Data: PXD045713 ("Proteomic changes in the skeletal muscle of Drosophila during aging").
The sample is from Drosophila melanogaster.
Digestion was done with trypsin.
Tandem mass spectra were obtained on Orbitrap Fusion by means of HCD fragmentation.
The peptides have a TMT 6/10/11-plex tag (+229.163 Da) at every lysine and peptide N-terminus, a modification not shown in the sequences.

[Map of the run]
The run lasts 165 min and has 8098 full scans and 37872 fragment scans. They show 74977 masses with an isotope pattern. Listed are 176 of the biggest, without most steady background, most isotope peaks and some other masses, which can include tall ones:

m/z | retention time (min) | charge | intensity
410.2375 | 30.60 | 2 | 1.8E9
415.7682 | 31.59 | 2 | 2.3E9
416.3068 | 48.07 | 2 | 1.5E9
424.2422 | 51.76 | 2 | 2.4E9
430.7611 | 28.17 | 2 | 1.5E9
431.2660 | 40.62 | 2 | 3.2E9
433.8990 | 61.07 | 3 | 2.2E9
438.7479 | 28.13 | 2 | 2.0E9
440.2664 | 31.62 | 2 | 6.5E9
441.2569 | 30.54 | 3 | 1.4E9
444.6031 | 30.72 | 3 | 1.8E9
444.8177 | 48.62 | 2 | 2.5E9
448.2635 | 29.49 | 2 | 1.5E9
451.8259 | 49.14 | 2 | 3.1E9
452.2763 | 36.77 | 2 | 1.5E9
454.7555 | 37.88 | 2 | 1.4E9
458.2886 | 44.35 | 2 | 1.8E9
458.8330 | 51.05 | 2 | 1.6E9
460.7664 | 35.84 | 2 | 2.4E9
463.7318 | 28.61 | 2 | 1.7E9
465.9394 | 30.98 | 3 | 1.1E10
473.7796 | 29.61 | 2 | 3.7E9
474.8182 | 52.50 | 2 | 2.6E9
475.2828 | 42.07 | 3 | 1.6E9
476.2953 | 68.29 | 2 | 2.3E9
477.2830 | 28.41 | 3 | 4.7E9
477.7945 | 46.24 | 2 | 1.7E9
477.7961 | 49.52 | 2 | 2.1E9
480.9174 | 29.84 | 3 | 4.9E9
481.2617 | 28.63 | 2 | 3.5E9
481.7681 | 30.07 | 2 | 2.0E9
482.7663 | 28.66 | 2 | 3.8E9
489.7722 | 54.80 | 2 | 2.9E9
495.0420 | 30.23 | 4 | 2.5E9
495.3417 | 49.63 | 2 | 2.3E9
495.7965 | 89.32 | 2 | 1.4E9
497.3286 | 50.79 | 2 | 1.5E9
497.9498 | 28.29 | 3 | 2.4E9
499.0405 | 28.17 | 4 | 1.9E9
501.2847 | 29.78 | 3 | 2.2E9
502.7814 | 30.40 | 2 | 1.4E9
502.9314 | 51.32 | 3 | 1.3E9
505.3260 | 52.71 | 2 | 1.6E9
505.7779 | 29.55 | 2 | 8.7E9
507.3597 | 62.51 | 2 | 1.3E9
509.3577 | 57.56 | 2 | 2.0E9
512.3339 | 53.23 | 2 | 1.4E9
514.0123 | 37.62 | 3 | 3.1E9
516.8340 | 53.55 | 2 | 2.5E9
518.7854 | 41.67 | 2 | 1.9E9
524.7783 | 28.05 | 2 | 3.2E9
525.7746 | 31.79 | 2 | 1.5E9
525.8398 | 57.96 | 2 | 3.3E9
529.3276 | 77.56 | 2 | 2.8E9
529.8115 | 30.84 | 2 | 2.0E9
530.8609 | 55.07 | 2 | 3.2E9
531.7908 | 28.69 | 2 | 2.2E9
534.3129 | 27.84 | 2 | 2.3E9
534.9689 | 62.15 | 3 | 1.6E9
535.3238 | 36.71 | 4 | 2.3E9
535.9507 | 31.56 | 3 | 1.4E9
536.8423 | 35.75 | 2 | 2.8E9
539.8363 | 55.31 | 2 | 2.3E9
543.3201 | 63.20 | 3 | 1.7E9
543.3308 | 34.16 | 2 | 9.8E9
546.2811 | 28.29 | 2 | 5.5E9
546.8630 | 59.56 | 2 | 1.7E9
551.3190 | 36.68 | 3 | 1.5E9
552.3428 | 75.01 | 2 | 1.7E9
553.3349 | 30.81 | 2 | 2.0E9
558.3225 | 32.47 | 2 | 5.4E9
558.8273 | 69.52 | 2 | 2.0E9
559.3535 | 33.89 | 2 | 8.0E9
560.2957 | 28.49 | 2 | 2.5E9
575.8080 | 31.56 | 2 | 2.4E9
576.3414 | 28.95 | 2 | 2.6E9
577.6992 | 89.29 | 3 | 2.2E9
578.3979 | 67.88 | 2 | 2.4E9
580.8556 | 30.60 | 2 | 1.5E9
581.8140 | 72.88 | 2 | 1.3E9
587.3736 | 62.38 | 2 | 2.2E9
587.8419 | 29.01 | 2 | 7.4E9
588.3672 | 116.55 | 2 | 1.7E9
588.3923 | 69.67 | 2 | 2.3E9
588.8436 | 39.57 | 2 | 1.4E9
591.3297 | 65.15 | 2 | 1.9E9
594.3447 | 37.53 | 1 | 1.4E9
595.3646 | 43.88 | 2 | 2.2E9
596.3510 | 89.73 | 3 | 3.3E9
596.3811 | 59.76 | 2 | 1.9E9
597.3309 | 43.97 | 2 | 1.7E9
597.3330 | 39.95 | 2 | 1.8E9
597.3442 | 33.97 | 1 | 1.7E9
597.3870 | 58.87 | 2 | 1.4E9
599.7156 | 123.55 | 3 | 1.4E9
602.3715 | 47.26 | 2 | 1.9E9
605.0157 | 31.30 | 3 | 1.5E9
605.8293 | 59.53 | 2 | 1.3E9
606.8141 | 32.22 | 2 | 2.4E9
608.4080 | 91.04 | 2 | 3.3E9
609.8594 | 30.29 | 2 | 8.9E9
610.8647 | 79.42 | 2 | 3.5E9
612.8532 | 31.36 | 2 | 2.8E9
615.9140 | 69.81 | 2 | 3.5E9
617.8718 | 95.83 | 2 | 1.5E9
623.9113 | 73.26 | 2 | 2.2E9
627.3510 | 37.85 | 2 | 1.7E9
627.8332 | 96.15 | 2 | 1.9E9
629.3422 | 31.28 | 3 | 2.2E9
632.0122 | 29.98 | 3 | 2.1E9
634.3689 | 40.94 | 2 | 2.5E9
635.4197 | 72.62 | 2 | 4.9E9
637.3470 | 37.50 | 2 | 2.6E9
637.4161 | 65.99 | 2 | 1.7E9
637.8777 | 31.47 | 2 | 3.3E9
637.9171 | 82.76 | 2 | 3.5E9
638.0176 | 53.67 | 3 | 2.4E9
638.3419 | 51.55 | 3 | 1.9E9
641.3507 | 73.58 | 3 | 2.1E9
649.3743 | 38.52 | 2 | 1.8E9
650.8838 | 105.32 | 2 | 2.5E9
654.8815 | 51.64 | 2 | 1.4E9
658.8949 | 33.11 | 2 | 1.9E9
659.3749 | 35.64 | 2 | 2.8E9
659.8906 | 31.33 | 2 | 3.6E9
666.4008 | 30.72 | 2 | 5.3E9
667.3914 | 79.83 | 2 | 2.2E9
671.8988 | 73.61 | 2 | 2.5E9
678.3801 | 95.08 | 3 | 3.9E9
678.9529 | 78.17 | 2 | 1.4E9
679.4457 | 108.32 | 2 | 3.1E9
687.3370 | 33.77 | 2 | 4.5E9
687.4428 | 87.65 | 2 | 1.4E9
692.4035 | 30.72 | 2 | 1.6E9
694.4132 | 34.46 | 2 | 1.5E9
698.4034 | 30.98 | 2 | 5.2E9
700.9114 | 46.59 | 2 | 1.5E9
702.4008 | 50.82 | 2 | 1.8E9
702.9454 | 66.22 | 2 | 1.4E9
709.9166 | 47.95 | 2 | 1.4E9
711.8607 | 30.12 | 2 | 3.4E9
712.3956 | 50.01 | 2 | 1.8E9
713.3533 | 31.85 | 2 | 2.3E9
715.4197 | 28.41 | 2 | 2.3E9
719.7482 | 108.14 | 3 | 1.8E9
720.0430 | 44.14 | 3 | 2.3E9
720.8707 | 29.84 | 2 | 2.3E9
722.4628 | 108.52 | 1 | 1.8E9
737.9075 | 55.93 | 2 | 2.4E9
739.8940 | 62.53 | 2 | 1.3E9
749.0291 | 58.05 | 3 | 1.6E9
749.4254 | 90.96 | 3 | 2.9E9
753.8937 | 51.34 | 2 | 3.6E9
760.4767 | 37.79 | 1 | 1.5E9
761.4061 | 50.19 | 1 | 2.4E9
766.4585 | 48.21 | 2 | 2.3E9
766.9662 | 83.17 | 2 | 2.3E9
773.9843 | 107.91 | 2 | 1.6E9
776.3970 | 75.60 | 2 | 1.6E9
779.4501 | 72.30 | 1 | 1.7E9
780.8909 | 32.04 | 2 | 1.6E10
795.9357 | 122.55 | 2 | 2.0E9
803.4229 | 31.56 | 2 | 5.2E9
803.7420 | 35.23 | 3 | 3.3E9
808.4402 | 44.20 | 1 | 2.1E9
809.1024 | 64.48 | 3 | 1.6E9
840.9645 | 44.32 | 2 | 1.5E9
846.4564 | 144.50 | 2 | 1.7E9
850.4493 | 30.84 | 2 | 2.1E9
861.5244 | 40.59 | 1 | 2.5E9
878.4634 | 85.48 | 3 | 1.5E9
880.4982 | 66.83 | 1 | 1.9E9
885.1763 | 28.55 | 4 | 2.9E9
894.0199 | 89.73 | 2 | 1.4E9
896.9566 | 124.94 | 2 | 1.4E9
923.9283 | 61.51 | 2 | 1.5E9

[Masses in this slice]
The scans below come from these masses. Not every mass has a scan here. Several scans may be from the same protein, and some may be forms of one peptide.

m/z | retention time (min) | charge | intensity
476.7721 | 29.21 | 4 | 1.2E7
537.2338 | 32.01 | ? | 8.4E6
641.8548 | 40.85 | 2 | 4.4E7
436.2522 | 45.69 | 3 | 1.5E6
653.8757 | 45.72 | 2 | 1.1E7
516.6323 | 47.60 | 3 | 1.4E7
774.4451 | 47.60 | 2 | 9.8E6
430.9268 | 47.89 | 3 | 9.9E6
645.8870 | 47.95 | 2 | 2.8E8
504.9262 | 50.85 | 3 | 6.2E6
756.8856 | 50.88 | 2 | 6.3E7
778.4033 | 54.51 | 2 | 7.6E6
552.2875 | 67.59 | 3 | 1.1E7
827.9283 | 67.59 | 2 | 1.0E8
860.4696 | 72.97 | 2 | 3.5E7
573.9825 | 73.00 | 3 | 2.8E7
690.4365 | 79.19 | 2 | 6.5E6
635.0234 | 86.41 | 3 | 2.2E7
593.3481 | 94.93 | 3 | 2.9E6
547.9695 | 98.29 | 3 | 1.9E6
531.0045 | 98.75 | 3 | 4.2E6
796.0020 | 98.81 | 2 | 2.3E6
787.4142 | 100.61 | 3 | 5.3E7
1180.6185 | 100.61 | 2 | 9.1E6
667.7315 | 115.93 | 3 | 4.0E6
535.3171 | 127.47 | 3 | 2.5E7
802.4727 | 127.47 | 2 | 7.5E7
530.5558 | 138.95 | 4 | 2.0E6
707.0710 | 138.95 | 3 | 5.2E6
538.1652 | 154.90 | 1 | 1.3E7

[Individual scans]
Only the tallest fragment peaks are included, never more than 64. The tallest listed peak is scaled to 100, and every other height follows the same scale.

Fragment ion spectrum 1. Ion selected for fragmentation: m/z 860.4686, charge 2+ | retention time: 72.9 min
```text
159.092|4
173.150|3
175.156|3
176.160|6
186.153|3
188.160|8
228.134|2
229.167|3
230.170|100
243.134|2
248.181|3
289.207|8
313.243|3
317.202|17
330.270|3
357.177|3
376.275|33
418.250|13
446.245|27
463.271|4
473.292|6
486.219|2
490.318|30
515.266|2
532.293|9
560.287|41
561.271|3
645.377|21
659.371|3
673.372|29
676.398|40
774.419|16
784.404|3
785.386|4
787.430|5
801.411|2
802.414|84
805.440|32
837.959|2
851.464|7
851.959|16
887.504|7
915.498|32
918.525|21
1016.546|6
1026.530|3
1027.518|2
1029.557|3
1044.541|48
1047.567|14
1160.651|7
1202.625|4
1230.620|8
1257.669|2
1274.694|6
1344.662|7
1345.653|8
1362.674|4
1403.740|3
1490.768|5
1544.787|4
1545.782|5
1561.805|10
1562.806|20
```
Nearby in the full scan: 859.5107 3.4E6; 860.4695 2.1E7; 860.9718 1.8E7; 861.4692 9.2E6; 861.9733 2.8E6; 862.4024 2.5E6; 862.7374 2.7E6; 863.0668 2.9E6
Suggested sequence: SENLEIEWNK [firm, 99%]
From: Sulfhydryl oxidase (Qsox1, Q7JQR3)
Fragment matches: y1 at 376.275 | y2 at 490.318 | y3 at 676.398 | y4 at 805.440 | y5 at 918.525 | y6 at 1047.567 | y7 at 1160.651 | y8 at 1274.694 | y9 at 1403.740 | b1 at 317.202 | b2 at 446.245 | b3 at 560.287 | b4 at 673.372 | b5 at 802.414 | b6 at 915.498 | b7 at 1044.541 | b8 at 1230.620 | b9 at 1344.662 | y2-NH3 at 473.292 | y3-NH3 at 659.371 | y4-H2O at 787.430 | y6-H2O at 1029.557 | y8-NH3 at 1257.669 | b5-H2O at 784.404 | b5-NH3 at 785.386 | b7-H2O at 1026.530 | b7-NH3 at 1027.518 | a1 at 289.207 | a2 at 418.250 | a3 at 532.293 | a4 at 645.377 | a5 at 774.419 | a6 at 887.504 | a7 at 1016.546 | a8 at 1202.625 | prec-H2O 2+ at 851.464 | prec-NH3 2+ at 851.959 | NL internal at 228.134 | LE internal at 243.134 | ENL internal at 357.177 | ENLE internal at 486.219 | immonium W at 159.092 | intact tag at 230.170

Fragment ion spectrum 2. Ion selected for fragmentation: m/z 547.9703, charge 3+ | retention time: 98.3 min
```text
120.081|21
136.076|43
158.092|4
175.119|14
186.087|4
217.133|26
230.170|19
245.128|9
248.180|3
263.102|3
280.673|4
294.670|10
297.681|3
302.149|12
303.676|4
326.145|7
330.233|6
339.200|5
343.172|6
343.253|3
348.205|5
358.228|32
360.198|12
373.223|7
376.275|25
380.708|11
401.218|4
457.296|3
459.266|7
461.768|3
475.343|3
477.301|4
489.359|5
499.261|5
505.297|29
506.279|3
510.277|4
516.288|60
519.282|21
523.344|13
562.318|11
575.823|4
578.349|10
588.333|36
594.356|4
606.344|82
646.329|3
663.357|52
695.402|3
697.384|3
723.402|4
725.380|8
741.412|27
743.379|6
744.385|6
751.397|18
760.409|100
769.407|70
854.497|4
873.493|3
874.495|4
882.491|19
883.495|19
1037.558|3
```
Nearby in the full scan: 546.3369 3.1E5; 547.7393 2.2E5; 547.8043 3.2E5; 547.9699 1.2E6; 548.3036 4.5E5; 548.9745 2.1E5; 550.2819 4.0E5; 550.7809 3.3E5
Suggested sequence: QFTYLPFGVGQR [firm, 99%]
From: Cytochrome P450 9c1 (Cyp9c1, Q9W130)
Fragment matches: y1 at 175.119 | y3 at 360.198 | y4 at 459.266 | y5 at 516.288 | y6 at 663.357 | y7 at 760.409 | y7 2+ at 380.708 | y8 at 873.493 | b1 at 358.228 | b2 at 505.297 | b3 at 606.344 | b4 at 769.407 | b5 at 882.491 | y1-NH3 at 158.092 | y3-NH3 at 343.172 | y5-NH3 at 499.261 | y6-NH3 at 646.329 | y7-NH3 at 743.379 | b3-H2O at 588.333 | b4-H2O at 751.397 | a1 at 330.233 | a2 at 477.301 | a3 at 578.349 | a4 at 741.412 | a5 at 854.497 | GQ internal at 186.087 | PF-CO internal at 217.133 | PF internal at 245.128 | PFG internal at 302.149 | PFGV internal at 401.218 | immonium F at 120.081 | immonium Y at 136.076 | intact tag at 230.170 | y8 iso1 at 874.495 | b5 iso1 at 883.495

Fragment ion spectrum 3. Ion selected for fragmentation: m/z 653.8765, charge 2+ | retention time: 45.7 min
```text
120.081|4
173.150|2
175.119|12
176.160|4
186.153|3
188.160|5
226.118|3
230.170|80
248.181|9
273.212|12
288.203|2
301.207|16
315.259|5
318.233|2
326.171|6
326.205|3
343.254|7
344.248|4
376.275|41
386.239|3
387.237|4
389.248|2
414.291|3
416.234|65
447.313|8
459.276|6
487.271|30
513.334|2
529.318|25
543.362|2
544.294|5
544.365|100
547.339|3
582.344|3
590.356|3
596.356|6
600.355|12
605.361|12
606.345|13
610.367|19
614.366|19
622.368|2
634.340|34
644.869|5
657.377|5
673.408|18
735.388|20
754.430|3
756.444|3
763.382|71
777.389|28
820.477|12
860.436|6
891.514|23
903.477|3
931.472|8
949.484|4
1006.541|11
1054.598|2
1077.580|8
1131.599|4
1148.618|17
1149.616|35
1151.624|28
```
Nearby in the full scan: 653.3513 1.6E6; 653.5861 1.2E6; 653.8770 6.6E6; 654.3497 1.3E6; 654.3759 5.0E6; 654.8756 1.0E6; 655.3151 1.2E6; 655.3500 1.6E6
Suggested sequence: ADAFEPAK [firm, 99%]
From: RNA-binding protein pno1 (l(1)G0004, Q9VR89)
Fragment matches: y1 at 376.275 | y2 at 447.313 | y3 at 544.365 | y4 at 673.408 | y5 at 820.477 | y6 at 891.514 | y7 at 1006.541 | b1 at 301.207 | b2 at 416.234 | b3 at 487.271 | b4 at 634.340 | b5 at 763.382 | b6 at 860.436 | b7 at 931.472 | a1 at 273.212 | a3 at 459.276 | a4 at 606.345 | a5 at 735.388 | a7 at 903.477 | prec-H2O 2+ at 644.869 | immonium F at 120.081 | intact tag at 230.170

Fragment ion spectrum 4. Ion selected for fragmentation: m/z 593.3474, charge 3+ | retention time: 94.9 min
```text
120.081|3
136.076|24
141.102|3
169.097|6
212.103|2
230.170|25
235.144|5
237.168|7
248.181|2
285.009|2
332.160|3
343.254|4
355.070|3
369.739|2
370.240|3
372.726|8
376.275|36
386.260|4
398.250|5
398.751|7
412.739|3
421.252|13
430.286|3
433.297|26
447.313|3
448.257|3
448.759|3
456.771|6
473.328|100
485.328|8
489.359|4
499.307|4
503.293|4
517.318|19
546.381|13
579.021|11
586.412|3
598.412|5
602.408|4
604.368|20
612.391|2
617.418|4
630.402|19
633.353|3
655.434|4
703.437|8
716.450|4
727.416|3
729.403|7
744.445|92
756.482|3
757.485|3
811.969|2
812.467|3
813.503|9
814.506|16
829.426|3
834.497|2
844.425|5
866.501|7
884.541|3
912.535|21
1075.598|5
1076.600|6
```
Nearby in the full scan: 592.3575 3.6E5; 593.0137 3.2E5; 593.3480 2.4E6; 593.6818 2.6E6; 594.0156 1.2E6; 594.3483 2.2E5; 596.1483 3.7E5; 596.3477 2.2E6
Suggested sequence: LSSINPAYVMPK [firm, 99%]
From: Serine/threonine-protein kinase mTor (mTor, Q9VK45)
Fragment matches: y1 at 376.275 | y2 at 473.328 | y2 2+ at 237.168 | y3 at 604.368 | y4 at 703.437 | y5 at 866.501 | b1 at 343.254 | b2 at 430.286 | b3 at 517.318 | b4 at 630.402 | b5 at 744.445 | b7 at 912.535 | b8 at 1075.598 | b3-H2O at 499.307 | b4-H2O at 612.391 | b5-NH3 at 727.416 | a4 at 602.408 | a5 at 716.450 | a7 at 884.541 | PA-CO internal at 141.102 | PA internal at 169.097 | NP internal at 212.103 | PAY internal at 332.160 | immonium Y at 136.076 | intact tag at 230.170 | b8 iso1 at 1076.600

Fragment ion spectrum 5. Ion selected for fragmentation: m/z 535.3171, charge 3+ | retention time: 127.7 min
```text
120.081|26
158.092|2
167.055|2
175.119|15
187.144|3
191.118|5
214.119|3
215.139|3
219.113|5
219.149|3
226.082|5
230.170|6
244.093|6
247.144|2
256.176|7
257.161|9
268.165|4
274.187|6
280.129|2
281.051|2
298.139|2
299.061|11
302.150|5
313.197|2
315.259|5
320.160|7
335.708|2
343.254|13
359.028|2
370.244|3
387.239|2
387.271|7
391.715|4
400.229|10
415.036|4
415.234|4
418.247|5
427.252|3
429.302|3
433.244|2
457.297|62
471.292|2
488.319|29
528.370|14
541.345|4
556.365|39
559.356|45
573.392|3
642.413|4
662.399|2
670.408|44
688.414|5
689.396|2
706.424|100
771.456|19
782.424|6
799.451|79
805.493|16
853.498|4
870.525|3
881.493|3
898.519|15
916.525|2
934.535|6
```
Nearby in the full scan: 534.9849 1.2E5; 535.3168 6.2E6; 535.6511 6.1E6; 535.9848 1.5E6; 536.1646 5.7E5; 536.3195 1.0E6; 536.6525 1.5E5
Suggested sequence: INVNEVFATIVR [firm, 99%]
From: small monomeric GTPase (Rap2l, O96692)
Fragment matches: y1 at 175.119 | y2 at 274.187 | y3 at 387.271 | y4 at 488.319 | y5 at 559.356 | y6 at 706.424 | y7 at 805.493 | y8 at 934.535 | b1 at 343.254 | b2 at 457.297 | b3 at 556.365 | b4 at 670.408 | b5 at 799.451 | b6 at 898.519 | y1-NH3 at 158.092 | y2-H2O at 256.176 | y2-NH3 at 257.161 | y3-NH3 at 370.244 | y4-NH3 at 471.292 | y5-H2O at 541.345 | y6-H2O at 688.414 | y6-NH3 at 689.396 | y8-H2O at 916.525 | b5-NH3 at 782.424 | b6-NH3 at 881.493 | a1 at 315.259 | a2 at 429.302 | a3 at 528.370 | a4 at 642.413 | a5 at 771.456 | a6 at 870.525 | TI-CO internal at 187.144 | FA-CO internal at 191.118 | NV internal at 214.119 | TI internal at 215.139 | FA internal at 219.113 | VF-CO internal at 219.149 | NE-H2O internal at 226.082 | NE internal at 244.093 | VF internal at 247.144 | FAT-H2O internal at 302.150 | FAT internal at 320.160 | FATI internal at 433.244 | immonium F at 120.081 | intact tag at 230.170

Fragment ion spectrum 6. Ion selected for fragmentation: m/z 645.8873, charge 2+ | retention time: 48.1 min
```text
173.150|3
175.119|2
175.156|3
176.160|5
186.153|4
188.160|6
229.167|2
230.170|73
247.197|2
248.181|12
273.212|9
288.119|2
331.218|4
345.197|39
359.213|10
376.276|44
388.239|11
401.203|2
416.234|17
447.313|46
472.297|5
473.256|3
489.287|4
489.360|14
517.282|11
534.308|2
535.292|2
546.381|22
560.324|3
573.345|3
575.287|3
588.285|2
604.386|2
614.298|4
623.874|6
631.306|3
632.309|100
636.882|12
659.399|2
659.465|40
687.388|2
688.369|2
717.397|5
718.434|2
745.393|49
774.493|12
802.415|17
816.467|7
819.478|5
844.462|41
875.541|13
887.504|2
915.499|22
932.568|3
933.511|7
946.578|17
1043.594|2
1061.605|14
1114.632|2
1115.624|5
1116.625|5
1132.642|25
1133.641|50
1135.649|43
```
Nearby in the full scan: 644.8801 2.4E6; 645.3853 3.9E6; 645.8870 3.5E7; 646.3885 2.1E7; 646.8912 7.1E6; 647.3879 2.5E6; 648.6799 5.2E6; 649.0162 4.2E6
Suggested sequence: DATDLVAK [firm, 99%]
From: T-complex protein 1 subunit alpha (CCT1, P12613)
Fragment matches: y1 at 376.276 | y2 at 447.313 | y3 at 546.381 | y4 at 659.465 | y5 at 774.493 | y6 at 875.541 | y7 at 946.578 | b1 at 345.197 | b2 at 416.234 | b3 at 517.282 | b4 at 632.309 | b5 at 745.393 | b6 at 844.462 | b7 at 915.499 | b4-H2O at 614.298 | a2 at 388.239 | a3 at 489.287 | a5 at 717.397 | a6 at 816.467 | a7 at 887.504 | prec-H2O 2+ at 636.882 | ATD internal at 288.119 | ATDL internal at 401.203 | intact tag at 230.170

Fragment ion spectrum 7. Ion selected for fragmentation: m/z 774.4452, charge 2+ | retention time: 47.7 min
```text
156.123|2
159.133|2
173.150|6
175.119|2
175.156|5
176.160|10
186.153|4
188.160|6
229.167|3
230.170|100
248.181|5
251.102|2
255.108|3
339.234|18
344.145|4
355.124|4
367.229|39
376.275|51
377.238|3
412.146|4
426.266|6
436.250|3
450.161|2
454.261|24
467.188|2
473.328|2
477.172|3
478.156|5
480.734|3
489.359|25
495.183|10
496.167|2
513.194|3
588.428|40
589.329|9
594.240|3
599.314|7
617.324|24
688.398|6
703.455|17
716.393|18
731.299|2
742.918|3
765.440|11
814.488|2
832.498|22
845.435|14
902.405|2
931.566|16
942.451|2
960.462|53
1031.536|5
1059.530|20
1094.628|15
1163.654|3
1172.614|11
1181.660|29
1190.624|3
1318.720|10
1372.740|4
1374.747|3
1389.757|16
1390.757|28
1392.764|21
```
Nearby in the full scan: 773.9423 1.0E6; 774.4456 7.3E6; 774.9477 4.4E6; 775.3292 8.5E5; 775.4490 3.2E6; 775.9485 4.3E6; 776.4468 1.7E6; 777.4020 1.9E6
Suggested sequence: HSYVEDVIK [firm, 99%]
From: SUMO-activating enzyme subunit 1 (CG12276, A0ANV7)
Fragment matches: y1 at 376.275 | y2 at 489.359 | y3 at 588.428 | y4 at 703.455 | y5 at 832.498 | y6 at 931.566 | y7 at 1094.628 | y8 at 1181.660 | b1 at 367.229 | b2 at 454.261 | b3 at 617.324 | b4 at 716.393 | b5 at 845.435 | b6 at 960.462 | b6 2+ at 480.734 | b7 at 1059.530 | b8 at 1172.614 | y5-H2O at 814.488 | y8-H2O at 1163.654 | b2-H2O at 436.250 | b3-H2O at 599.314 | b6-H2O at 942.451 | a1 at 339.234 | a2 at 426.266 | a3 at 589.329 | a4 at 688.398 | a7 at 1031.536 | prec-H2O 2+ at 765.440 | SY internal at 251.102 | VED internal at 344.145 | intact tag at 230.170

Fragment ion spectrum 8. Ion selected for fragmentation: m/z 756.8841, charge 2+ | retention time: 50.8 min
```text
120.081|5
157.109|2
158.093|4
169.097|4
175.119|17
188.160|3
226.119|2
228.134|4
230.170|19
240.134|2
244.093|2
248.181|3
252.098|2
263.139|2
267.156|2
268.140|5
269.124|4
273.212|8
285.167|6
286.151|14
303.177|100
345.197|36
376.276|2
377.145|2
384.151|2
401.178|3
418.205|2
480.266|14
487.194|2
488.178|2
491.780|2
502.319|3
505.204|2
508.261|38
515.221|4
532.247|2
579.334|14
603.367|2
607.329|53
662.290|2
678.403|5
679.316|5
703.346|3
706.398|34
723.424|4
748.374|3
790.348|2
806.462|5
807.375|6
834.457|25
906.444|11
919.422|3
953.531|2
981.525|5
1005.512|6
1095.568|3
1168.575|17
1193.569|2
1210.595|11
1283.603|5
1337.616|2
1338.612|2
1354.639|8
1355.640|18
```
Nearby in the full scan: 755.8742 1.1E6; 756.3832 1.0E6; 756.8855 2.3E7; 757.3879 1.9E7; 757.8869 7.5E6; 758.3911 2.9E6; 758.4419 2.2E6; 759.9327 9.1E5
Suggested sequence: DYVVQFNDQR [firm, 99%]
From: Sulfhydryl oxidase (Qsox1, Q7JQR3)
Fragment matches: y1 at 175.119 | y2 at 303.177 | y3 at 418.205 | y4 at 532.247 | y5 at 679.316 | y6 at 807.375 | y7 at 906.444 | y8 at 1005.512 | y9 at 1168.575 | b1 at 345.197 | b2 at 508.261 | b3 at 607.329 | b4 at 706.398 | b5 at 834.457 | b6 at 981.525 | b7 at 1095.568 | b8 at 1210.595 | y1-H2O at 157.109 | y1-NH3 at 158.093 | y2-H2O at 285.167 | y2-NH3 at 286.151 | y3-NH3 at 401.178 | y4-NH3 at 515.221 | y5-NH3 at 662.290 | y6-NH3 at 790.348 | b8-NH3 at 1193.569 | a2 at 480.266 | a3 at 579.334 | a4 at 678.403 | a5 at 806.462 | a6 at 953.531 | prec-NH3 2+ at 748.374 | VQ internal at 228.134 | DQ internal at 244.093 | YV internal at 263.139 | FND internal at 377.145 | QFND internal at 505.204 | immonium F at 120.081 | intact tag at 230.170

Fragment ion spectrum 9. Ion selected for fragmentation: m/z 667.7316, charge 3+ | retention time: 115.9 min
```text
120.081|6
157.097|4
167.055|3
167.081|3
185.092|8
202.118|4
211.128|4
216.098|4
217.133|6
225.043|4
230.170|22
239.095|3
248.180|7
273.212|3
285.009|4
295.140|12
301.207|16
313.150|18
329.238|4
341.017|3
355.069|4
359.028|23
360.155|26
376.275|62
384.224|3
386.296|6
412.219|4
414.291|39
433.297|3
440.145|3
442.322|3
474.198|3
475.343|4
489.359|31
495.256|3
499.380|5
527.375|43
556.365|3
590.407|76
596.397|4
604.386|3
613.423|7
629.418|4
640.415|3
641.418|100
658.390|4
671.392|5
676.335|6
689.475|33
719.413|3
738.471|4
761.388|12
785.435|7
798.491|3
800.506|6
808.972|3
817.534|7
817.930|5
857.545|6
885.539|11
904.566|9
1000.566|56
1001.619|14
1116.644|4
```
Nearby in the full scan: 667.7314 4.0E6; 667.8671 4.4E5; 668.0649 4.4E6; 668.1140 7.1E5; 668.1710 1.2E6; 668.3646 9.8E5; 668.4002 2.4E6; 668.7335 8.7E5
Suggested sequence: ALINPFDPSQVTIK [firm, 99%]
From: GATOR complex protein Iml1 (Iml1, Q9W0E3)
Fragment matches: y1 at 376.275 | y2 at 489.359 | y3 at 590.407 | y4 at 689.475 | y5 at 817.534 | y6 at 904.566 | y7 at 1001.619 | y8 at 1116.644 | b1 at 301.207 | b2 at 414.291 | b3 at 527.375 | b4 at 641.418 | b5 at 738.471 | b6 at 885.539 | b7 at 1000.566 | y5-NH3 at 800.506 | a1 at 273.212 | a2 at 386.296 | a3 at 499.380 | a4 at 613.423 | a6 at 857.545 | PS-CO internal at 157.097 | PS-H2O internal at 167.081 | PS internal at 185.092 | SQ internal at 216.098 | PSQ-H2O internal at 295.140 | PSQ internal at 313.150 | PFD internal at 360.155 | PSQV internal at 412.219 | NPFD internal at 474.198 | immonium F at 120.081 | intact tag at 230.170

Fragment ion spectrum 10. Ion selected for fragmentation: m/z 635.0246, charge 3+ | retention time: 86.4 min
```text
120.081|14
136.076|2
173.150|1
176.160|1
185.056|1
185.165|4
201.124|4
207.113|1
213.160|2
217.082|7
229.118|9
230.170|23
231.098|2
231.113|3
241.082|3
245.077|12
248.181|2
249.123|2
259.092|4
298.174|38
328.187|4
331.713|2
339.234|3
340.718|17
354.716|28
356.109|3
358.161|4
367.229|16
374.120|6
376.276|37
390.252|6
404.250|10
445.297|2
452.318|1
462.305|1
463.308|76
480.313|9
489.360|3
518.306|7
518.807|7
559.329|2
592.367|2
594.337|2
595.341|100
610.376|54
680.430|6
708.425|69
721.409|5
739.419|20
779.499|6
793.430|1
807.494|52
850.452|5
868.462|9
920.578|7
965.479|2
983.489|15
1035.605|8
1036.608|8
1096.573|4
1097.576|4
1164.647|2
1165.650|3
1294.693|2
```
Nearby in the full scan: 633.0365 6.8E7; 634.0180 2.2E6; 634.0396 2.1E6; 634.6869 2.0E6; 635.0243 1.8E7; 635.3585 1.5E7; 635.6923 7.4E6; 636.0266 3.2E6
Suggested sequence: HLDIVIDEEFSK [firm, 99%]
From: Elongator complex protein 4 (Elp4, Q9VMQ7)
Fragment matches: y1 at 376.276 | y2 at 463.308 | y3 at 610.376 | y4 at 739.419 | y5 at 868.462 | y6 at 983.489 | y7 at 1096.573 | b1 at 367.229 | b2 at 480.313 | b3 at 595.341 | b3 2+ at 298.174 | b4 at 708.425 | b4 2+ at 354.716 | b5 at 807.494 | b5 2+ at 404.250 | b6 at 920.578 | b7 at 1035.605 | b7 2+ at 518.306 | b8 at 1164.647 | y2-H2O at 445.297 | y3-H2O at 592.367 | y4-H2O at 721.409 | y5-H2O at 850.452 | y6-H2O at 965.479 | b2-H2O at 462.305 | a1 at 339.234 | a2 at 452.318 | a4 at 680.430 | a5 at 779.499 | IV-CO internal at 185.165 | LD-CO internal at 201.124 | IV internal at 213.160 | DE-CO internal at 217.082 | LD internal at 229.118 | EE-CO internal at 231.098 | EE-H2O internal at 241.082 | DE internal at 245.077 | EE internal at 259.092 | DIV internal at 328.187 | DEE-H2O internal at 356.109 | IDE internal at 358.161 | DEE internal at 374.120 | immonium F at 120.081 | intact tag at 230.170 | b7 2+ iso1 at 518.807 | b7 iso1 at 1036.608 | y7 iso1 at 1097.576 | b8 iso1 at 1165.650

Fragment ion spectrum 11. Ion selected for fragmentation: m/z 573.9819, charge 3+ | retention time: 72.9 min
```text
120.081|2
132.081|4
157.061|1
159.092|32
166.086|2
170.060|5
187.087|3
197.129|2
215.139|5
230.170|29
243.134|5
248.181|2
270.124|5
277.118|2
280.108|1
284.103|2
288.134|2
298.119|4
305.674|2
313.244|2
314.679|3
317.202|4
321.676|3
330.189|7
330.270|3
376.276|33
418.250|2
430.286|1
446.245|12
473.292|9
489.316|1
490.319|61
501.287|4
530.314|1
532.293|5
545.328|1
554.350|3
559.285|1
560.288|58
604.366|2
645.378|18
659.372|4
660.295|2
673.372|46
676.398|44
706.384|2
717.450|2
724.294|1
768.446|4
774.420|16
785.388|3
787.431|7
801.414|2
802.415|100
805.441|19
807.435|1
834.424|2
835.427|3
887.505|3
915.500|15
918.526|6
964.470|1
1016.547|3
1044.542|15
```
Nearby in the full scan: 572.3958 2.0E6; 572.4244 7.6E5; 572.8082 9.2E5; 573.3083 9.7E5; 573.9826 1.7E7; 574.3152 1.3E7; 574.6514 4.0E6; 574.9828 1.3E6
The same neutral mass as scan 1, in a different charge state and at about the same time. Recurring here: scan 1's b5, b6, b7, y1, y2, y3, y4 and y5.
Suggested sequence: SENLEIEWNK [firm, 99%]
From: Sulfhydryl oxidase (Qsox1, Q7JQR3)
Fragment matches: y1 at 376.276 | y2 at 490.319 | y3 at 676.398 | y4 at 805.441 | y5 at 918.526 | b1 at 317.202 | b2 at 446.245 | b3 at 560.288 | b4 at 673.372 | b5 at 802.415 | b6 at 915.500 | b7 at 1044.542 | y2-NH3 at 473.292 | y3-NH3 at 659.372 | y3-NH3 2+ at 330.189 | y4-H2O at 787.431 | b5-NH3 at 785.388 | a2 at 418.250 | a3 at 532.293 | a4 at 645.378 | a5 at 774.420 | a6 at 887.505 | a7 at 1016.547 | LE-CO internal at 215.139 | LE internal at 243.134 | immonium W at 159.092 | intact tag at 230.170

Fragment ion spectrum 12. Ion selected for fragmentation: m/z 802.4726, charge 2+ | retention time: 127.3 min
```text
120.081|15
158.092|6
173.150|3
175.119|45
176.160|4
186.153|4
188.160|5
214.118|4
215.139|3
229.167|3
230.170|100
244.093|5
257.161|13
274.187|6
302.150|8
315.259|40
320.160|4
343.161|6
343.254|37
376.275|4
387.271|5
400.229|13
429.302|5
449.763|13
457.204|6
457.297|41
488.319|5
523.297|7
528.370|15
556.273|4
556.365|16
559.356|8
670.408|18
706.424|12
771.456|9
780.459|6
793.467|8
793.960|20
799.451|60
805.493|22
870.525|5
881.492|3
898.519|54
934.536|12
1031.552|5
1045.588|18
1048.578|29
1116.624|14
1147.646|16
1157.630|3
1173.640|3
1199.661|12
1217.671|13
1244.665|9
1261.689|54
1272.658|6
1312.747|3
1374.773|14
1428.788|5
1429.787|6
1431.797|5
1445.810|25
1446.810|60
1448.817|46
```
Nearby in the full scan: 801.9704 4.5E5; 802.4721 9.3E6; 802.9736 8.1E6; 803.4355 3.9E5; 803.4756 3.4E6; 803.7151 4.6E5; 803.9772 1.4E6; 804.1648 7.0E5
Same neutral mass as scan 5, in a different charge state and at about the same time. Shared peaks include that scan's y1, y2, y3, y4, y5, y6, y7 and y8.
Suggested sequence: INVNEVFATIVR [firm, 99%]
From: small monomeric GTPase (Rap2l, O96692)
Fragment matches: y1 at 175.119 | y2 at 274.187 | y3 at 387.271 | y4 at 488.319 | y5 at 559.356 | y6 at 706.424 | y7 at 805.493 | y8 at 934.536 | y9 at 1048.578 | y10 at 1147.646 | y11 at 1261.689 | b1 at 343.254 | b2 at 457.297 | b3 at 556.365 | b4 at 670.408 | b5 at 799.451 | b6 at 898.519 | b7 at 1045.588 | b8 at 1116.624 | b9 at 1217.671 | y1-NH3 at 158.092 | y2-NH3 at 257.161 | y9-NH3 at 1031.552 | y11-NH3 at 1244.665 | b6-NH3 at 881.492 | b9-H2O at 1199.661 | b10-H2O at 1312.747 | a1 at 315.259 | a2 at 429.302 | a3 at 528.370 | a5 at 771.456 | a6 at 870.525 | prec-H2O 2+ at 793.467 | prec-NH3 2+ at 793.960 | NV internal at 214.118 | TI internal at 215.139 | NE internal at 244.093 | FAT-H2O internal at 302.150 | FAT internal at 320.160 | VNE internal at 343.161 | NVNE internal at 457.204 | immonium F at 120.081 | intact tag at 230.170

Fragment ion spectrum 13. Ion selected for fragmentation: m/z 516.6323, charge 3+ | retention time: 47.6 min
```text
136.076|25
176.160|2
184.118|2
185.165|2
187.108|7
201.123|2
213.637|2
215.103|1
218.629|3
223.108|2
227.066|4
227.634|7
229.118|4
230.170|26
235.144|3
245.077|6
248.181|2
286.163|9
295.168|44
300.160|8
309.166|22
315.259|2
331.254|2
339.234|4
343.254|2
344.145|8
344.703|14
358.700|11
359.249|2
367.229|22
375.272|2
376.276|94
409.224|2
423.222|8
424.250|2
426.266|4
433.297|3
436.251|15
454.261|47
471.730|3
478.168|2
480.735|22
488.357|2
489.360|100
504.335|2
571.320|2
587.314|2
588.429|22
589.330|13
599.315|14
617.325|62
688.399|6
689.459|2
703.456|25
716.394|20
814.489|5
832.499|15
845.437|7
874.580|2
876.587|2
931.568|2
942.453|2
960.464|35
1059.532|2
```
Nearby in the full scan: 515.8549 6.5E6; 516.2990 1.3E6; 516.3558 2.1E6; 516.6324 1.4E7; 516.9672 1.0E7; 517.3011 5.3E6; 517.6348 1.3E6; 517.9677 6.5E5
Same neutral mass as scan 7, in a different charge state and at about the same time. The peaks in common include that scan's b6 2+, b7, y1, y2, y3, y4, y5 and y6.
Suggested sequence: HSYVEDVIK [firm, 99%]
From: SUMO-activating enzyme subunit 1 (CG12276, A0ANV7)
Fragment matches: y1 at 376.276 | y2 at 489.360 | y3 at 588.429 | y4 at 703.456 | y5 at 832.499 | y6 at 931.568 | b1 at 367.229 | b1 2+ at 184.118 | b2 at 454.261 | b2 2+ at 227.634 | b3 at 617.325 | b3 2+ at 309.166 | b4 at 716.394 | b4 2+ at 358.700 | b5 at 845.437 | b5 2+ at 423.222 | b6 at 960.464 | b6 2+ at 480.735 | b7 at 1059.532 | y1-NH3 at 359.249 | y5-H2O at 814.489 | b2-H2O at 436.251 | b2-H2O 2+ at 218.629 | b3-H2O at 599.315 | b3-H2O 2+ at 300.160 | b6-H2O at 942.453 | b6-H2O 2+ at 471.730 | a1 at 339.234 | a2 at 426.266 | a3 at 589.330 | a4 at 688.399 | DV-CO internal at 187.108 | VE-CO internal at 201.123 | DV internal at 215.103 | ED-H2O internal at 227.066 | VE internal at 229.118 | ED internal at 245.077 | VED internal at 344.145 | immonium Y at 136.076 | intact tag at 230.170

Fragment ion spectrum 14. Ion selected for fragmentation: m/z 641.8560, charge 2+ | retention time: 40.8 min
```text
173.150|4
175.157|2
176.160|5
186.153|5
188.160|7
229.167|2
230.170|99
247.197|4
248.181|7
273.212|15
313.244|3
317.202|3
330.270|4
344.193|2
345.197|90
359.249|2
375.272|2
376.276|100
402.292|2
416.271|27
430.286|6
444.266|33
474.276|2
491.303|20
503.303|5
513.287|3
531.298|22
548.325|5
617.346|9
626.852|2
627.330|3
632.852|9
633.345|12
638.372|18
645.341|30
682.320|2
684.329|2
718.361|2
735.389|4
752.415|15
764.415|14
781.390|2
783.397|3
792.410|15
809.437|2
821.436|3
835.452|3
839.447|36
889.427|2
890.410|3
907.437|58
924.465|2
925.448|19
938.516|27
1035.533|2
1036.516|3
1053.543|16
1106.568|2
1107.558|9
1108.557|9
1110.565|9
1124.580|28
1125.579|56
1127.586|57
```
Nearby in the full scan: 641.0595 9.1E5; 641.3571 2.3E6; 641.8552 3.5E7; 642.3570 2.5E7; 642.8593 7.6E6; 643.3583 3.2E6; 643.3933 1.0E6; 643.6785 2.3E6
Suggested sequence: DVSNFDK [firm, 99%]
From: Protein kinase C, brain isozyme (Pkc53E, P05130)
Fragment matches: y1 at 376.276 | y2 at 491.303 | y3 at 638.372 | y4 at 752.415 | y5 at 839.447 | y6 at 938.516 | b1 at 345.197 | b2 at 444.266 | b3 at 531.298 | b4 at 645.341 | b5 at 792.410 | b6 at 907.437 | y1-NH3 at 359.249 | y2-NH3 at 474.276 | y4-NH3 at 735.389 | y5-H2O at 821.436 | b3-H2O at 513.287 | b4-H2O at 627.330 | b6-H2O at 889.427 | b6-NH3 at 890.410 | a1 at 317.202 | a2 at 416.271 | a3 at 503.303 | a4 at 617.346 | a5 at 764.415 | prec-H2O 2+ at 632.852 | prec-NH3 2+ at 633.345 | intact tag at 230.170

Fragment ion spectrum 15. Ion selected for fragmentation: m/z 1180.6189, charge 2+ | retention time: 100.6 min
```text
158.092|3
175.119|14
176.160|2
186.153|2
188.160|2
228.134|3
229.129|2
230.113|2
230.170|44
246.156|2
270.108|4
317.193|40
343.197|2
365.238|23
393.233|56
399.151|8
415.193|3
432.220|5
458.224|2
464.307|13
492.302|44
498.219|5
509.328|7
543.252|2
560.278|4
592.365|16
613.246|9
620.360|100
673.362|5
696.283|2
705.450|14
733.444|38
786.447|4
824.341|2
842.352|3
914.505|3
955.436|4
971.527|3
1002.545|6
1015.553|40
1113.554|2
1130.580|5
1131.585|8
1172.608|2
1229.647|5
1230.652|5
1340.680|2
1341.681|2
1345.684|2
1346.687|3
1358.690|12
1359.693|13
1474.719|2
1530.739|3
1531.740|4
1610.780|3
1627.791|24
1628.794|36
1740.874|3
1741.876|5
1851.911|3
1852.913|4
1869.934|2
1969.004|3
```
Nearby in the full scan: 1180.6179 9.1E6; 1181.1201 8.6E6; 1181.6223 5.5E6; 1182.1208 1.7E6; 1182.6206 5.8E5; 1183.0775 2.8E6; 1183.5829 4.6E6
Suggested sequence: YVQLPGDEVDTQLLQDAAR [firm, 99%]
From: U6 snRNA-associated Sm-like protein LSm2 (Dmel\CG10418, Q9VTW6)
Fragment matches: y1 at 175.119 | y2 at 246.156 | y3 at 317.193 | y4 at 432.220 | y5 at 560.278 | y6 at 673.362 | y7 at 786.447 | y8 at 914.505 | y9 at 1015.553 | y10 at 1130.580 | y11 at 1229.647 | y12 at 1358.690 | y14 at 1530.739 | y15 at 1627.791 | y16 at 1740.874 | b1 at 393.233 | b2 at 492.302 | b3 at 620.360 | b4 at 733.444 | b7 at 1002.545 | b8 at 1131.585 | b9 at 1230.652 | b10 at 1345.684 | y1-NH3 at 158.092 | y2-NH3 at 229.129 | y4-NH3 at 415.193 | y5-NH3 at 543.252 | y10-NH3 at 1113.554 | y12-H2O at 1340.680 | y17-NH3 at 1851.911 | a1 at 365.238 | a2 at 464.307 | a3 at 592.365 | a4 at 705.450 | VQ internal at 228.134 | TQ internal at 230.113 | PGD internal at 270.108 | TQL internal at 343.197 | PGDE internal at 399.151 | DTQL internal at 458.224 | PGDEV internal at 498.219 | PGDEVD internal at 613.246 | intact tag at 230.170 | y12-H2O iso1 at 1341.681 | b10 iso1 at 1346.687 | y12 iso1 at 1359.693 | y14 iso1 at 1531.740 | y15 iso1 at 1628.794 | y16 iso1 at 1741.876 | y17-NH3 iso1 at 1852.913

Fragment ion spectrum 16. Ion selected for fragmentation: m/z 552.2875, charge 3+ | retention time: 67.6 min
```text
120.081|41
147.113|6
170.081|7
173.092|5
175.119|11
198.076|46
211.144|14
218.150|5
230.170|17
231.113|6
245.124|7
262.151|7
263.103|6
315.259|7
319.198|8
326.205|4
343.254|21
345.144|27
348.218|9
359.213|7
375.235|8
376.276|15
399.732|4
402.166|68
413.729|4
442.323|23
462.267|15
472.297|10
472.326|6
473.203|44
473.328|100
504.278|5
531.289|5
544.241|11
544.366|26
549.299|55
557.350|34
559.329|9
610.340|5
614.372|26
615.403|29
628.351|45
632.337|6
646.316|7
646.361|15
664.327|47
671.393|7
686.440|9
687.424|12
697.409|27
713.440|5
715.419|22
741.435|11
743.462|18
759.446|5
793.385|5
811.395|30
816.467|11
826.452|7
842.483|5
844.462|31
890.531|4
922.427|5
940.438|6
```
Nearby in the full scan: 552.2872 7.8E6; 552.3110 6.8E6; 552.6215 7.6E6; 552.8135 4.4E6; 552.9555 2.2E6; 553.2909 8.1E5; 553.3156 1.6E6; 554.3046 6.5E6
Suggested sequence: LVDGTEFDSSLSR [firm, 99%]
From: FK506-binding protein 59 (Fkbp59, Q9VL78)
Fragment matches: y1 at 175.119 | y2 at 262.151 | y3 at 375.235 | y4 at 462.267 | y5 at 549.299 | y6 at 664.327 | y7 at 811.395 | y8 at 940.438 | b1 at 343.254 | b2 at 442.323 | b3 at 557.350 | b4 at 614.372 | b5 at 715.419 | b6 at 844.462 | y2-NH3 at 245.124 | y5-H2O at 531.289 | y6-H2O at 646.316 | y7-H2O at 793.385 | y8-H2O at 922.427 | b5-H2O at 697.409 | b6-H2O at 826.452 | a1 at 315.259 | a5 at 687.424 | a6 at 816.467 | FD internal at 263.103 | immonium F at 120.081 | intact tag at 230.170

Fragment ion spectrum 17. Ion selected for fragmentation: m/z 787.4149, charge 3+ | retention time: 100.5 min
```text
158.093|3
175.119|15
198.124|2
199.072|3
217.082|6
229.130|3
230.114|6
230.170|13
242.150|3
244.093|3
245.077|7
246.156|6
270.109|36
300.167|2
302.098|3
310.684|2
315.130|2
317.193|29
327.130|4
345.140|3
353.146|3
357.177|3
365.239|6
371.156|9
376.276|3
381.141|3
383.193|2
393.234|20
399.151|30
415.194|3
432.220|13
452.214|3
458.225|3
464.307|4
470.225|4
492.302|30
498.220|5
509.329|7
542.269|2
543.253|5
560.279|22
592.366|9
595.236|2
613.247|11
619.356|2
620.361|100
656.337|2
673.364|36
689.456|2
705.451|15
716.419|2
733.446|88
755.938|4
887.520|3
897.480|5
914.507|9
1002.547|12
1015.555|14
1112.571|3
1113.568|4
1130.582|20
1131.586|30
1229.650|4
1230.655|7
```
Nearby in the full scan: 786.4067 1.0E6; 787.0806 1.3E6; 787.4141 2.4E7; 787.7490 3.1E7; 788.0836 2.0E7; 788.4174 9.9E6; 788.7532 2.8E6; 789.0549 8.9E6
Same neutral mass as scan 15, in a different charge state and at about the same time. Shared peaks include scan 15's y3, y4, y5, y6, y8, y9, y10 and y11.
Suggested sequence: YVQLPGDEVDTQLLQDAAR [firm, 99%]
From: U6 snRNA-associated Sm-like protein LSm2 (Dmel\CG10418, Q9VTW6)
Fragment matches: y1 at 175.119 | y2 at 246.156 | y3 at 317.193 | y4 at 432.220 | y5 at 560.279 | y6 at 673.364 | y8 at 914.507 | y9 at 1015.555 | y10 at 1130.582 | y11 at 1229.650 | b1 at 393.234 | b2 at 492.302 | b3 at 620.361 | b4 at 733.446 | b6 at 887.520 | b7 at 1002.547 | b8 at 1131.586 | b9 at 1230.655 | y1-NH3 at 158.093 | y2-NH3 at 229.130 | y3-NH3 at 300.167 | y4-NH3 at 415.194 | y5-H2O at 542.269 | y5-NH3 at 543.253 | y6-NH3 at 656.337 | y8-NH3 at 897.480 | y10-H2O at 1112.571 | b4-NH3 at 716.419 | a1 at 365.239 | a2 at 464.307 | a3 at 592.366 | a4 at 705.451 | DT-H2O internal at 199.072 | DT internal at 217.082 | TQ internal at 230.114 | QL internal at 242.150 | QD internal at 244.093 | DE internal at 245.077 | PGD internal at 270.109 | GDE internal at 302.098 | QDA internal at 315.130 | DTQ-H2O internal at 327.130 | DTQ internal at 345.140 | LQD internal at 357.177 | LPGD internal at 383.193 | PGDE internal at 399.151 | DTQL internal at 458.225 | PGDEV internal at 498.220 | PGDEVD internal at 613.247 | intact tag at 230.170 | y10-H2O iso1 at 1113.568

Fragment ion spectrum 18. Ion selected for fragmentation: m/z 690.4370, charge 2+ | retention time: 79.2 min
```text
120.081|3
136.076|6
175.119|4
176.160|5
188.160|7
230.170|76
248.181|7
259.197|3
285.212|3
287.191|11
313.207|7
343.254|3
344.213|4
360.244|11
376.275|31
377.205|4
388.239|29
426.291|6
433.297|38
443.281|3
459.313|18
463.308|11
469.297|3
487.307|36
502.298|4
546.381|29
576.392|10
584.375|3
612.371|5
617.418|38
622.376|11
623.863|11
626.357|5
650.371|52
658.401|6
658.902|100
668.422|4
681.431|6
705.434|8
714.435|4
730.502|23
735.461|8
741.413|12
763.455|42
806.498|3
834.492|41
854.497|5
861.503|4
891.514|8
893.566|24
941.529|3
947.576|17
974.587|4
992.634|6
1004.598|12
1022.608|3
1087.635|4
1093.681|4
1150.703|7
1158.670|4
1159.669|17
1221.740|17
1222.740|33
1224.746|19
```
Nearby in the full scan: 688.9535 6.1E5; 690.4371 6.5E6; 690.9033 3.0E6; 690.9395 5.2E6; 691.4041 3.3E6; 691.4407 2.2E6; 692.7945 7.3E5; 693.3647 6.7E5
Suggested sequence: GTVYLALGK [firm, 99%]
From: LD25575p (P58IPK, Q9VHA8)
Fragment matches: y1 at 376.275 | y2 at 433.297 | y3 at 546.381 | y4 at 617.418 | y5 at 730.502 | y6 at 893.566 | y7 at 992.634 | y8 at 1093.681 | b1 at 287.191 | b2 at 388.239 | b3 at 487.307 | b4 at 650.371 | b5 at 763.455 | b6 at 834.492 | b7 at 947.576 | b8 at 1004.598 | b3-H2O at 469.297 | a1 at 259.197 | a2 at 360.244 | a3 at 459.313 | a4 at 622.376 | a5 at 735.461 | a6 at 806.498 | prec-H2O 2+ at 681.431 | immonium Y at 136.076 | intact tag at 230.170

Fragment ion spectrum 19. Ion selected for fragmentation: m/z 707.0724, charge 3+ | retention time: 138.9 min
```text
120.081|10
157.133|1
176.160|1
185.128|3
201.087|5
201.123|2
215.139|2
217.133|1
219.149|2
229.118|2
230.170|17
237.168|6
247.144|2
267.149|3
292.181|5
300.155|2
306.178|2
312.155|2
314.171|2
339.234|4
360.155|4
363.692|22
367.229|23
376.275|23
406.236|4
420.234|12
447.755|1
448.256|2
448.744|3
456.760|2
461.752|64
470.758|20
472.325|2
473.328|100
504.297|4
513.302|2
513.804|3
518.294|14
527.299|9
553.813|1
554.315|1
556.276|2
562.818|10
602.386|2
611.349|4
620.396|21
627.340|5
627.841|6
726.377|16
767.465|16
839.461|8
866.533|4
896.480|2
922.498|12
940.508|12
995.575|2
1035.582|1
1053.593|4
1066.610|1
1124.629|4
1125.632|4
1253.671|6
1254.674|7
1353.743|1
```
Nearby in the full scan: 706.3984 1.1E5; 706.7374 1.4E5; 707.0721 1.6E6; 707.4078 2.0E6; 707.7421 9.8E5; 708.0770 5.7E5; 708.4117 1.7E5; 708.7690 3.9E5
Suggested sequence: HPFDLTLAEVFFPK [firm, 99%]
From: Interleukin enhancer-binding factor 2 homolog (CG5641, Q9VG73)
Fragment matches: y1 at 376.275 | y2 at 473.328 | y2 2+ at 237.168 | y3 at 620.396 | y4 at 767.465 | y5 at 866.533 | y6 at 995.575 | y7 at 1066.610 | b1 at 367.229 | b3 at 611.349 | b3 2+ at 306.178 | b4 at 726.377 | b4 2+ at 363.692 | b5 at 839.461 | b5 2+ at 420.234 | b6 at 940.508 | b6 2+ at 470.758 | b7 at 1053.593 | b7 2+ at 527.299 | b8 at 1124.629 | b8 2+ at 562.818 | b9 at 1253.671 | b9 2+ at 627.340 | y3-H2O at 602.386 | b6-H2O at 922.498 | b6-H2O 2+ at 461.752 | b7-H2O at 1035.582 | b7-H2O 2+ at 518.294 | b8-H2O 2+ at 553.813 | a1 at 339.234 | LA-CO internal at 157.133 | LA internal at 185.128 | AE internal at 201.087 | DL-CO internal at 201.123 | LT internal at 215.139 | VF-CO internal at 219.149 | DL internal at 229.118 | VF internal at 247.144 | AEV internal at 300.155 | LAE internal at 314.171 | PFD internal at 360.155 | immonium F at 120.081 | intact tag at 230.170 | b8-H2O 2+ iso1 at 554.315 | b9 2+ iso1 at 627.841 | b8 iso1 at 1125.632 | b9 iso1 at 1254.674

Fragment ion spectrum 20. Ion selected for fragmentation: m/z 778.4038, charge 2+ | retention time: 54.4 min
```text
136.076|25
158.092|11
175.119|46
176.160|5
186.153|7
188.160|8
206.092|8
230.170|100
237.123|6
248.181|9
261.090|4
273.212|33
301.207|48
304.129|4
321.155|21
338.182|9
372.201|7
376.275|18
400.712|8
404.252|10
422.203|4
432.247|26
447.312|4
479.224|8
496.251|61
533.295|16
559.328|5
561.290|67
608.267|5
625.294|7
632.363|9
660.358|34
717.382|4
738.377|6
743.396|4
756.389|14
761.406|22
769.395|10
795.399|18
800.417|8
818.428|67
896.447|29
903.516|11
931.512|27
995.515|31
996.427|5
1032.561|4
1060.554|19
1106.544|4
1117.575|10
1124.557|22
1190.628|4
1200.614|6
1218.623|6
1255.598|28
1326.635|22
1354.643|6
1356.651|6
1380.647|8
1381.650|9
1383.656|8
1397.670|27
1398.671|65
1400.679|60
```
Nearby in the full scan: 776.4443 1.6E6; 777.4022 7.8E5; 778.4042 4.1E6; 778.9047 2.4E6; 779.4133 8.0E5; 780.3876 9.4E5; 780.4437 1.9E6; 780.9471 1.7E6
Suggested sequence: AMEVTGIEGTYR [firm, 99%]
From: Serine/threonine-protein kinase mTor (mTor, Q9VK45)
Fragment matches: y1 at 175.119 | y2 at 338.182 | y4 at 496.251 | y5 at 625.294 | y6 at 738.377 | y7 at 795.399 | y8 at 896.447 | y9 at 995.515 | y10 at 1124.557 | y11 at 1255.598 | b1 at 301.207 | b2 at 432.247 | b3 at 561.290 | b4 at 660.358 | b5 at 761.406 | b6 at 818.428 | b7 at 931.512 | b8 at 1060.554 | b9 at 1117.575 | b10 at 1218.623 | y1-NH3 at 158.092 | y2-NH3 at 321.155 | y3-NH3 at 422.203 | y4-NH3 at 479.224 | y5-NH3 at 608.267 | y10-H2O at 1106.544 | b5-H2O at 743.396 | b6-H2O at 800.417 | b10-H2O at 1200.614 | a1 at 273.212 | a2 at 404.252 | a3 at 533.295 | a4 at 632.363 | a7 at 903.516 | a8 at 1032.561 | a10 at 1190.628 | prec-H2O 2+ at 769.395 | ME internal at 261.090 | immonium Y at 136.076 | intact tag at 230.170

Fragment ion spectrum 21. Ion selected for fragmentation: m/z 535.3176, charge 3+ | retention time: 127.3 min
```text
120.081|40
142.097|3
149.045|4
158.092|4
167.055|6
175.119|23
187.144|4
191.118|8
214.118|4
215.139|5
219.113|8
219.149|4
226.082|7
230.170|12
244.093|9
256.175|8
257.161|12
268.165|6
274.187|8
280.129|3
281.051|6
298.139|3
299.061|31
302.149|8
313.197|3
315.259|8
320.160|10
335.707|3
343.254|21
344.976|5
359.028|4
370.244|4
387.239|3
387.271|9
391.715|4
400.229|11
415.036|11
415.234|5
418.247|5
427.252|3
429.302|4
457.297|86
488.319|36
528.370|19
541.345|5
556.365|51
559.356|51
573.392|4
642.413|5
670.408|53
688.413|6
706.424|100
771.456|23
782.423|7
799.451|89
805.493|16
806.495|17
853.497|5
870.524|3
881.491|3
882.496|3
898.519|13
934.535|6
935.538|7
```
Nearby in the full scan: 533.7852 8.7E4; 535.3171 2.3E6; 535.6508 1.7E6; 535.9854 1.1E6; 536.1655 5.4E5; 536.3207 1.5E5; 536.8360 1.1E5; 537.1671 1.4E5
The same neutral mass as scan 12, in a different charge state and at about the same time. Shared peaks include scan 12's y1, y2, y3, y4, y5, y6, y7 and y8.
Suggested sequence: INVNEVFATIVR [firm, 99%]
From: small monomeric GTPase (Rap2l, O96692)
Fragment matches: y1 at 175.119 | y2 at 274.187 | y3 at 387.271 | y4 at 488.319 | y5 at 559.356 | y6 at 706.424 | y7 at 805.493 | y8 at 934.535 | b1 at 343.254 | b2 at 457.297 | b3 at 556.365 | b4 at 670.408 | b5 at 799.451 | b6 at 898.519 | y1-NH3 at 158.092 | y2-H2O at 256.175 | y2-NH3 at 257.161 | y3-NH3 at 370.244 | y5-H2O at 541.345 | y6-H2O at 688.413 | b5-NH3 at 782.423 | b6-NH3 at 881.491 | a1 at 315.259 | a2 at 429.302 | a3 at 528.370 | a4 at 642.413 | a5 at 771.456 | a6 at 870.524 | TI-CO internal at 187.144 | FA-CO internal at 191.118 | NV internal at 214.118 | TI internal at 215.139 | FA internal at 219.113 | NE-H2O internal at 226.082 | NE internal at 244.093 | FAT-H2O internal at 302.149 | FAT internal at 320.160 | immonium F at 120.081 | intact tag at 230.170 | y7 iso1 at 806.495 | b6-NH3 iso1 at 882.496

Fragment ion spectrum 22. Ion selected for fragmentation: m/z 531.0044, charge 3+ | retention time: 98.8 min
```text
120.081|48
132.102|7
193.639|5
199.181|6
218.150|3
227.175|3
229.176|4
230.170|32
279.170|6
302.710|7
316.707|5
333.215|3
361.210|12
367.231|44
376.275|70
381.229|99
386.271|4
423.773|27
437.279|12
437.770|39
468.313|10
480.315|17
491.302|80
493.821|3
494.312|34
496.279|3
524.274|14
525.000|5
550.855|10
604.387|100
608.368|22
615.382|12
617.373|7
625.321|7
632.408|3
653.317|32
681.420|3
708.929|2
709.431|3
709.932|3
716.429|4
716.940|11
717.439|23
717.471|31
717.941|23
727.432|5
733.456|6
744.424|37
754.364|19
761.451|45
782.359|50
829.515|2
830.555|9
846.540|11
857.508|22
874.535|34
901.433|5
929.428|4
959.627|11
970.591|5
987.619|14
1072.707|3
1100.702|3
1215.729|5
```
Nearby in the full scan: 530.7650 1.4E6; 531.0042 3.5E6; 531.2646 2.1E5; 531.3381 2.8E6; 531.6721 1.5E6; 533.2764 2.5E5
Suggested sequence: RVFEIILDK [firm, 99%]
From: Eukaryotic translation initiation factor 2 subunit 2 (eIF2beta, P41375)
Fragment matches: y1 at 376.275 | y2 at 491.302 | y3 at 604.387 | y4 at 717.471 | y5 at 830.555 | b1 at 386.271 | b1 2+ at 193.639 | b3 at 632.408 | b3 2+ at 316.707 | b4 at 761.451 | b4 2+ at 381.229 | b5 at 874.535 | b5 2+ at 437.770 | b6 at 987.619 | b6 2+ at 494.312 | b7 at 1100.702 | b7 2+ at 550.855 | b8 at 1215.729 | b8 2+ at 608.368 | b2-NH3 at 468.313 | b3-NH3 at 615.382 | b4-NH3 at 744.424 | b5-NH3 at 857.508 | b6-NH3 at 970.591 | a4 at 733.456 | a5 at 846.540 | a6 at 959.627 | a7 at 1072.707 | prec-H2O 3+ at 525.000 | II-CO internal at 199.181 | II internal at 227.175 | immonium F at 120.081 | intact tag at 230.170

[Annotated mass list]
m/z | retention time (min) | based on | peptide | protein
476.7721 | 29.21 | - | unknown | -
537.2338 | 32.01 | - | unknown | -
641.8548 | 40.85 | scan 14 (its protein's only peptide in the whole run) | DVSNFDK | Pkc53E (rests on one peptide)
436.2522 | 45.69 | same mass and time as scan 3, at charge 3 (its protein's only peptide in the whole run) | ADAFEPAK | l(1)G0004 (rests on one peptide)
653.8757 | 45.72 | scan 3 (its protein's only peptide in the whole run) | ADAFEPAK | l(1)G0004 (rests on one peptide)
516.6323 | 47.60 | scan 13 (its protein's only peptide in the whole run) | HSYVEDVIK | SUMO-activating enzyme subunit 1 (A0ANV7) (rests on one peptide)
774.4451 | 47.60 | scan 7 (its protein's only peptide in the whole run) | HSYVEDVIK | SUMO-activating enzyme subunit 1 (A0ANV7) (rests on one peptide)
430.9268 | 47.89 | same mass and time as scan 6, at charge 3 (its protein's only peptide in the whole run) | DATDLVAK | CCT1 (rests on one peptide)
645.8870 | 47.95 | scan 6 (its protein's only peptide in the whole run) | DATDLVAK | CCT1 (rests on one peptide)
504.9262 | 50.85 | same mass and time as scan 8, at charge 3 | DYVVQFNDQR | Qsox1
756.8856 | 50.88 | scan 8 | DYVVQFNDQR | Qsox1
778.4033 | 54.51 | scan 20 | AMEVTGIEGTYR | mTor
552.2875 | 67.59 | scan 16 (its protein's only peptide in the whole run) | LVDGTEFDSSLSR | Fkbp59 (rests on one peptide)
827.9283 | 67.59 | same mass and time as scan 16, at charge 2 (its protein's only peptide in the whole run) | LVDGTEFDSSLSR | Fkbp59 (rests on one peptide)
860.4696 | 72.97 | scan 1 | SENLEIEWNK | Qsox1
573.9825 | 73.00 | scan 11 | SENLEIEWNK | Qsox1
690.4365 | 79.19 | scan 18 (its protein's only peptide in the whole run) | GTVYLALGK | P58IPK (rests on one peptide)
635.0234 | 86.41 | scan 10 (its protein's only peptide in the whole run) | HLDIVIDEEFSK | Elp4 (rests on one peptide)
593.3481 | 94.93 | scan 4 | LSSINPAYVMPK | mTor
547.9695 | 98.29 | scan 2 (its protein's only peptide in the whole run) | QFTYLPFGVGQR | Cyp9c1 (rests on one peptide)
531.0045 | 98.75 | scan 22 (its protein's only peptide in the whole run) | RVFEIILDK | eIF2beta (rests on one peptide)
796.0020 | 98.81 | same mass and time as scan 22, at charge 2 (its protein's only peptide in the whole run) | RVFEIILDK | eIF2beta (rests on one peptide)
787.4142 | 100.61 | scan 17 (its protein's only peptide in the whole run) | YVQLPGDEVDTQLLQDAAR | U6 snRNA-associated Sm-like protein LSm2 (Q9VTW6) (rests on one peptide)
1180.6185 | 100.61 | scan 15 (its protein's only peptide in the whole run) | YVQLPGDEVDTQLLQDAAR | U6 snRNA-associated Sm-like protein LSm2 (Q9VTW6) (rests on one peptide)
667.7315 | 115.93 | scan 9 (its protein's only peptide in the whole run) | ALINPFDPSQVTIK | Iml1 (rests on one peptide)
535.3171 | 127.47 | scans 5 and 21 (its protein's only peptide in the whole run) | INVNEVFATIVR | Rap2l (rests on one peptide)
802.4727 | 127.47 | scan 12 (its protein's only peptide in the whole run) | INVNEVFATIVR | Rap2l (rests on one peptide)
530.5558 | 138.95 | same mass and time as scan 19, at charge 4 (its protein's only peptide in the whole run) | HPFDLTLAEVFFPK | CG5641 (rests on one peptide)
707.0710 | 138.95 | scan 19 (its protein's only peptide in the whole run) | HPFDLTLAEVFFPK | CG5641 (rests on one peptide)
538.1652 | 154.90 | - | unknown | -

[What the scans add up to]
- Scans 1, 8 and 11: 2 peptides of Sulfhydryl oxidase (Qsox1, Q7JQR3). These scans cover residues 379-388 and 540-549 of its 637 residues.
- Scans 4 and 20: 2 peptides of Serine/threonine-protein kinase mTor (mTor, Q9VK45). These scans cover residues 694-705 and 2307-2318 of its 2470 residues.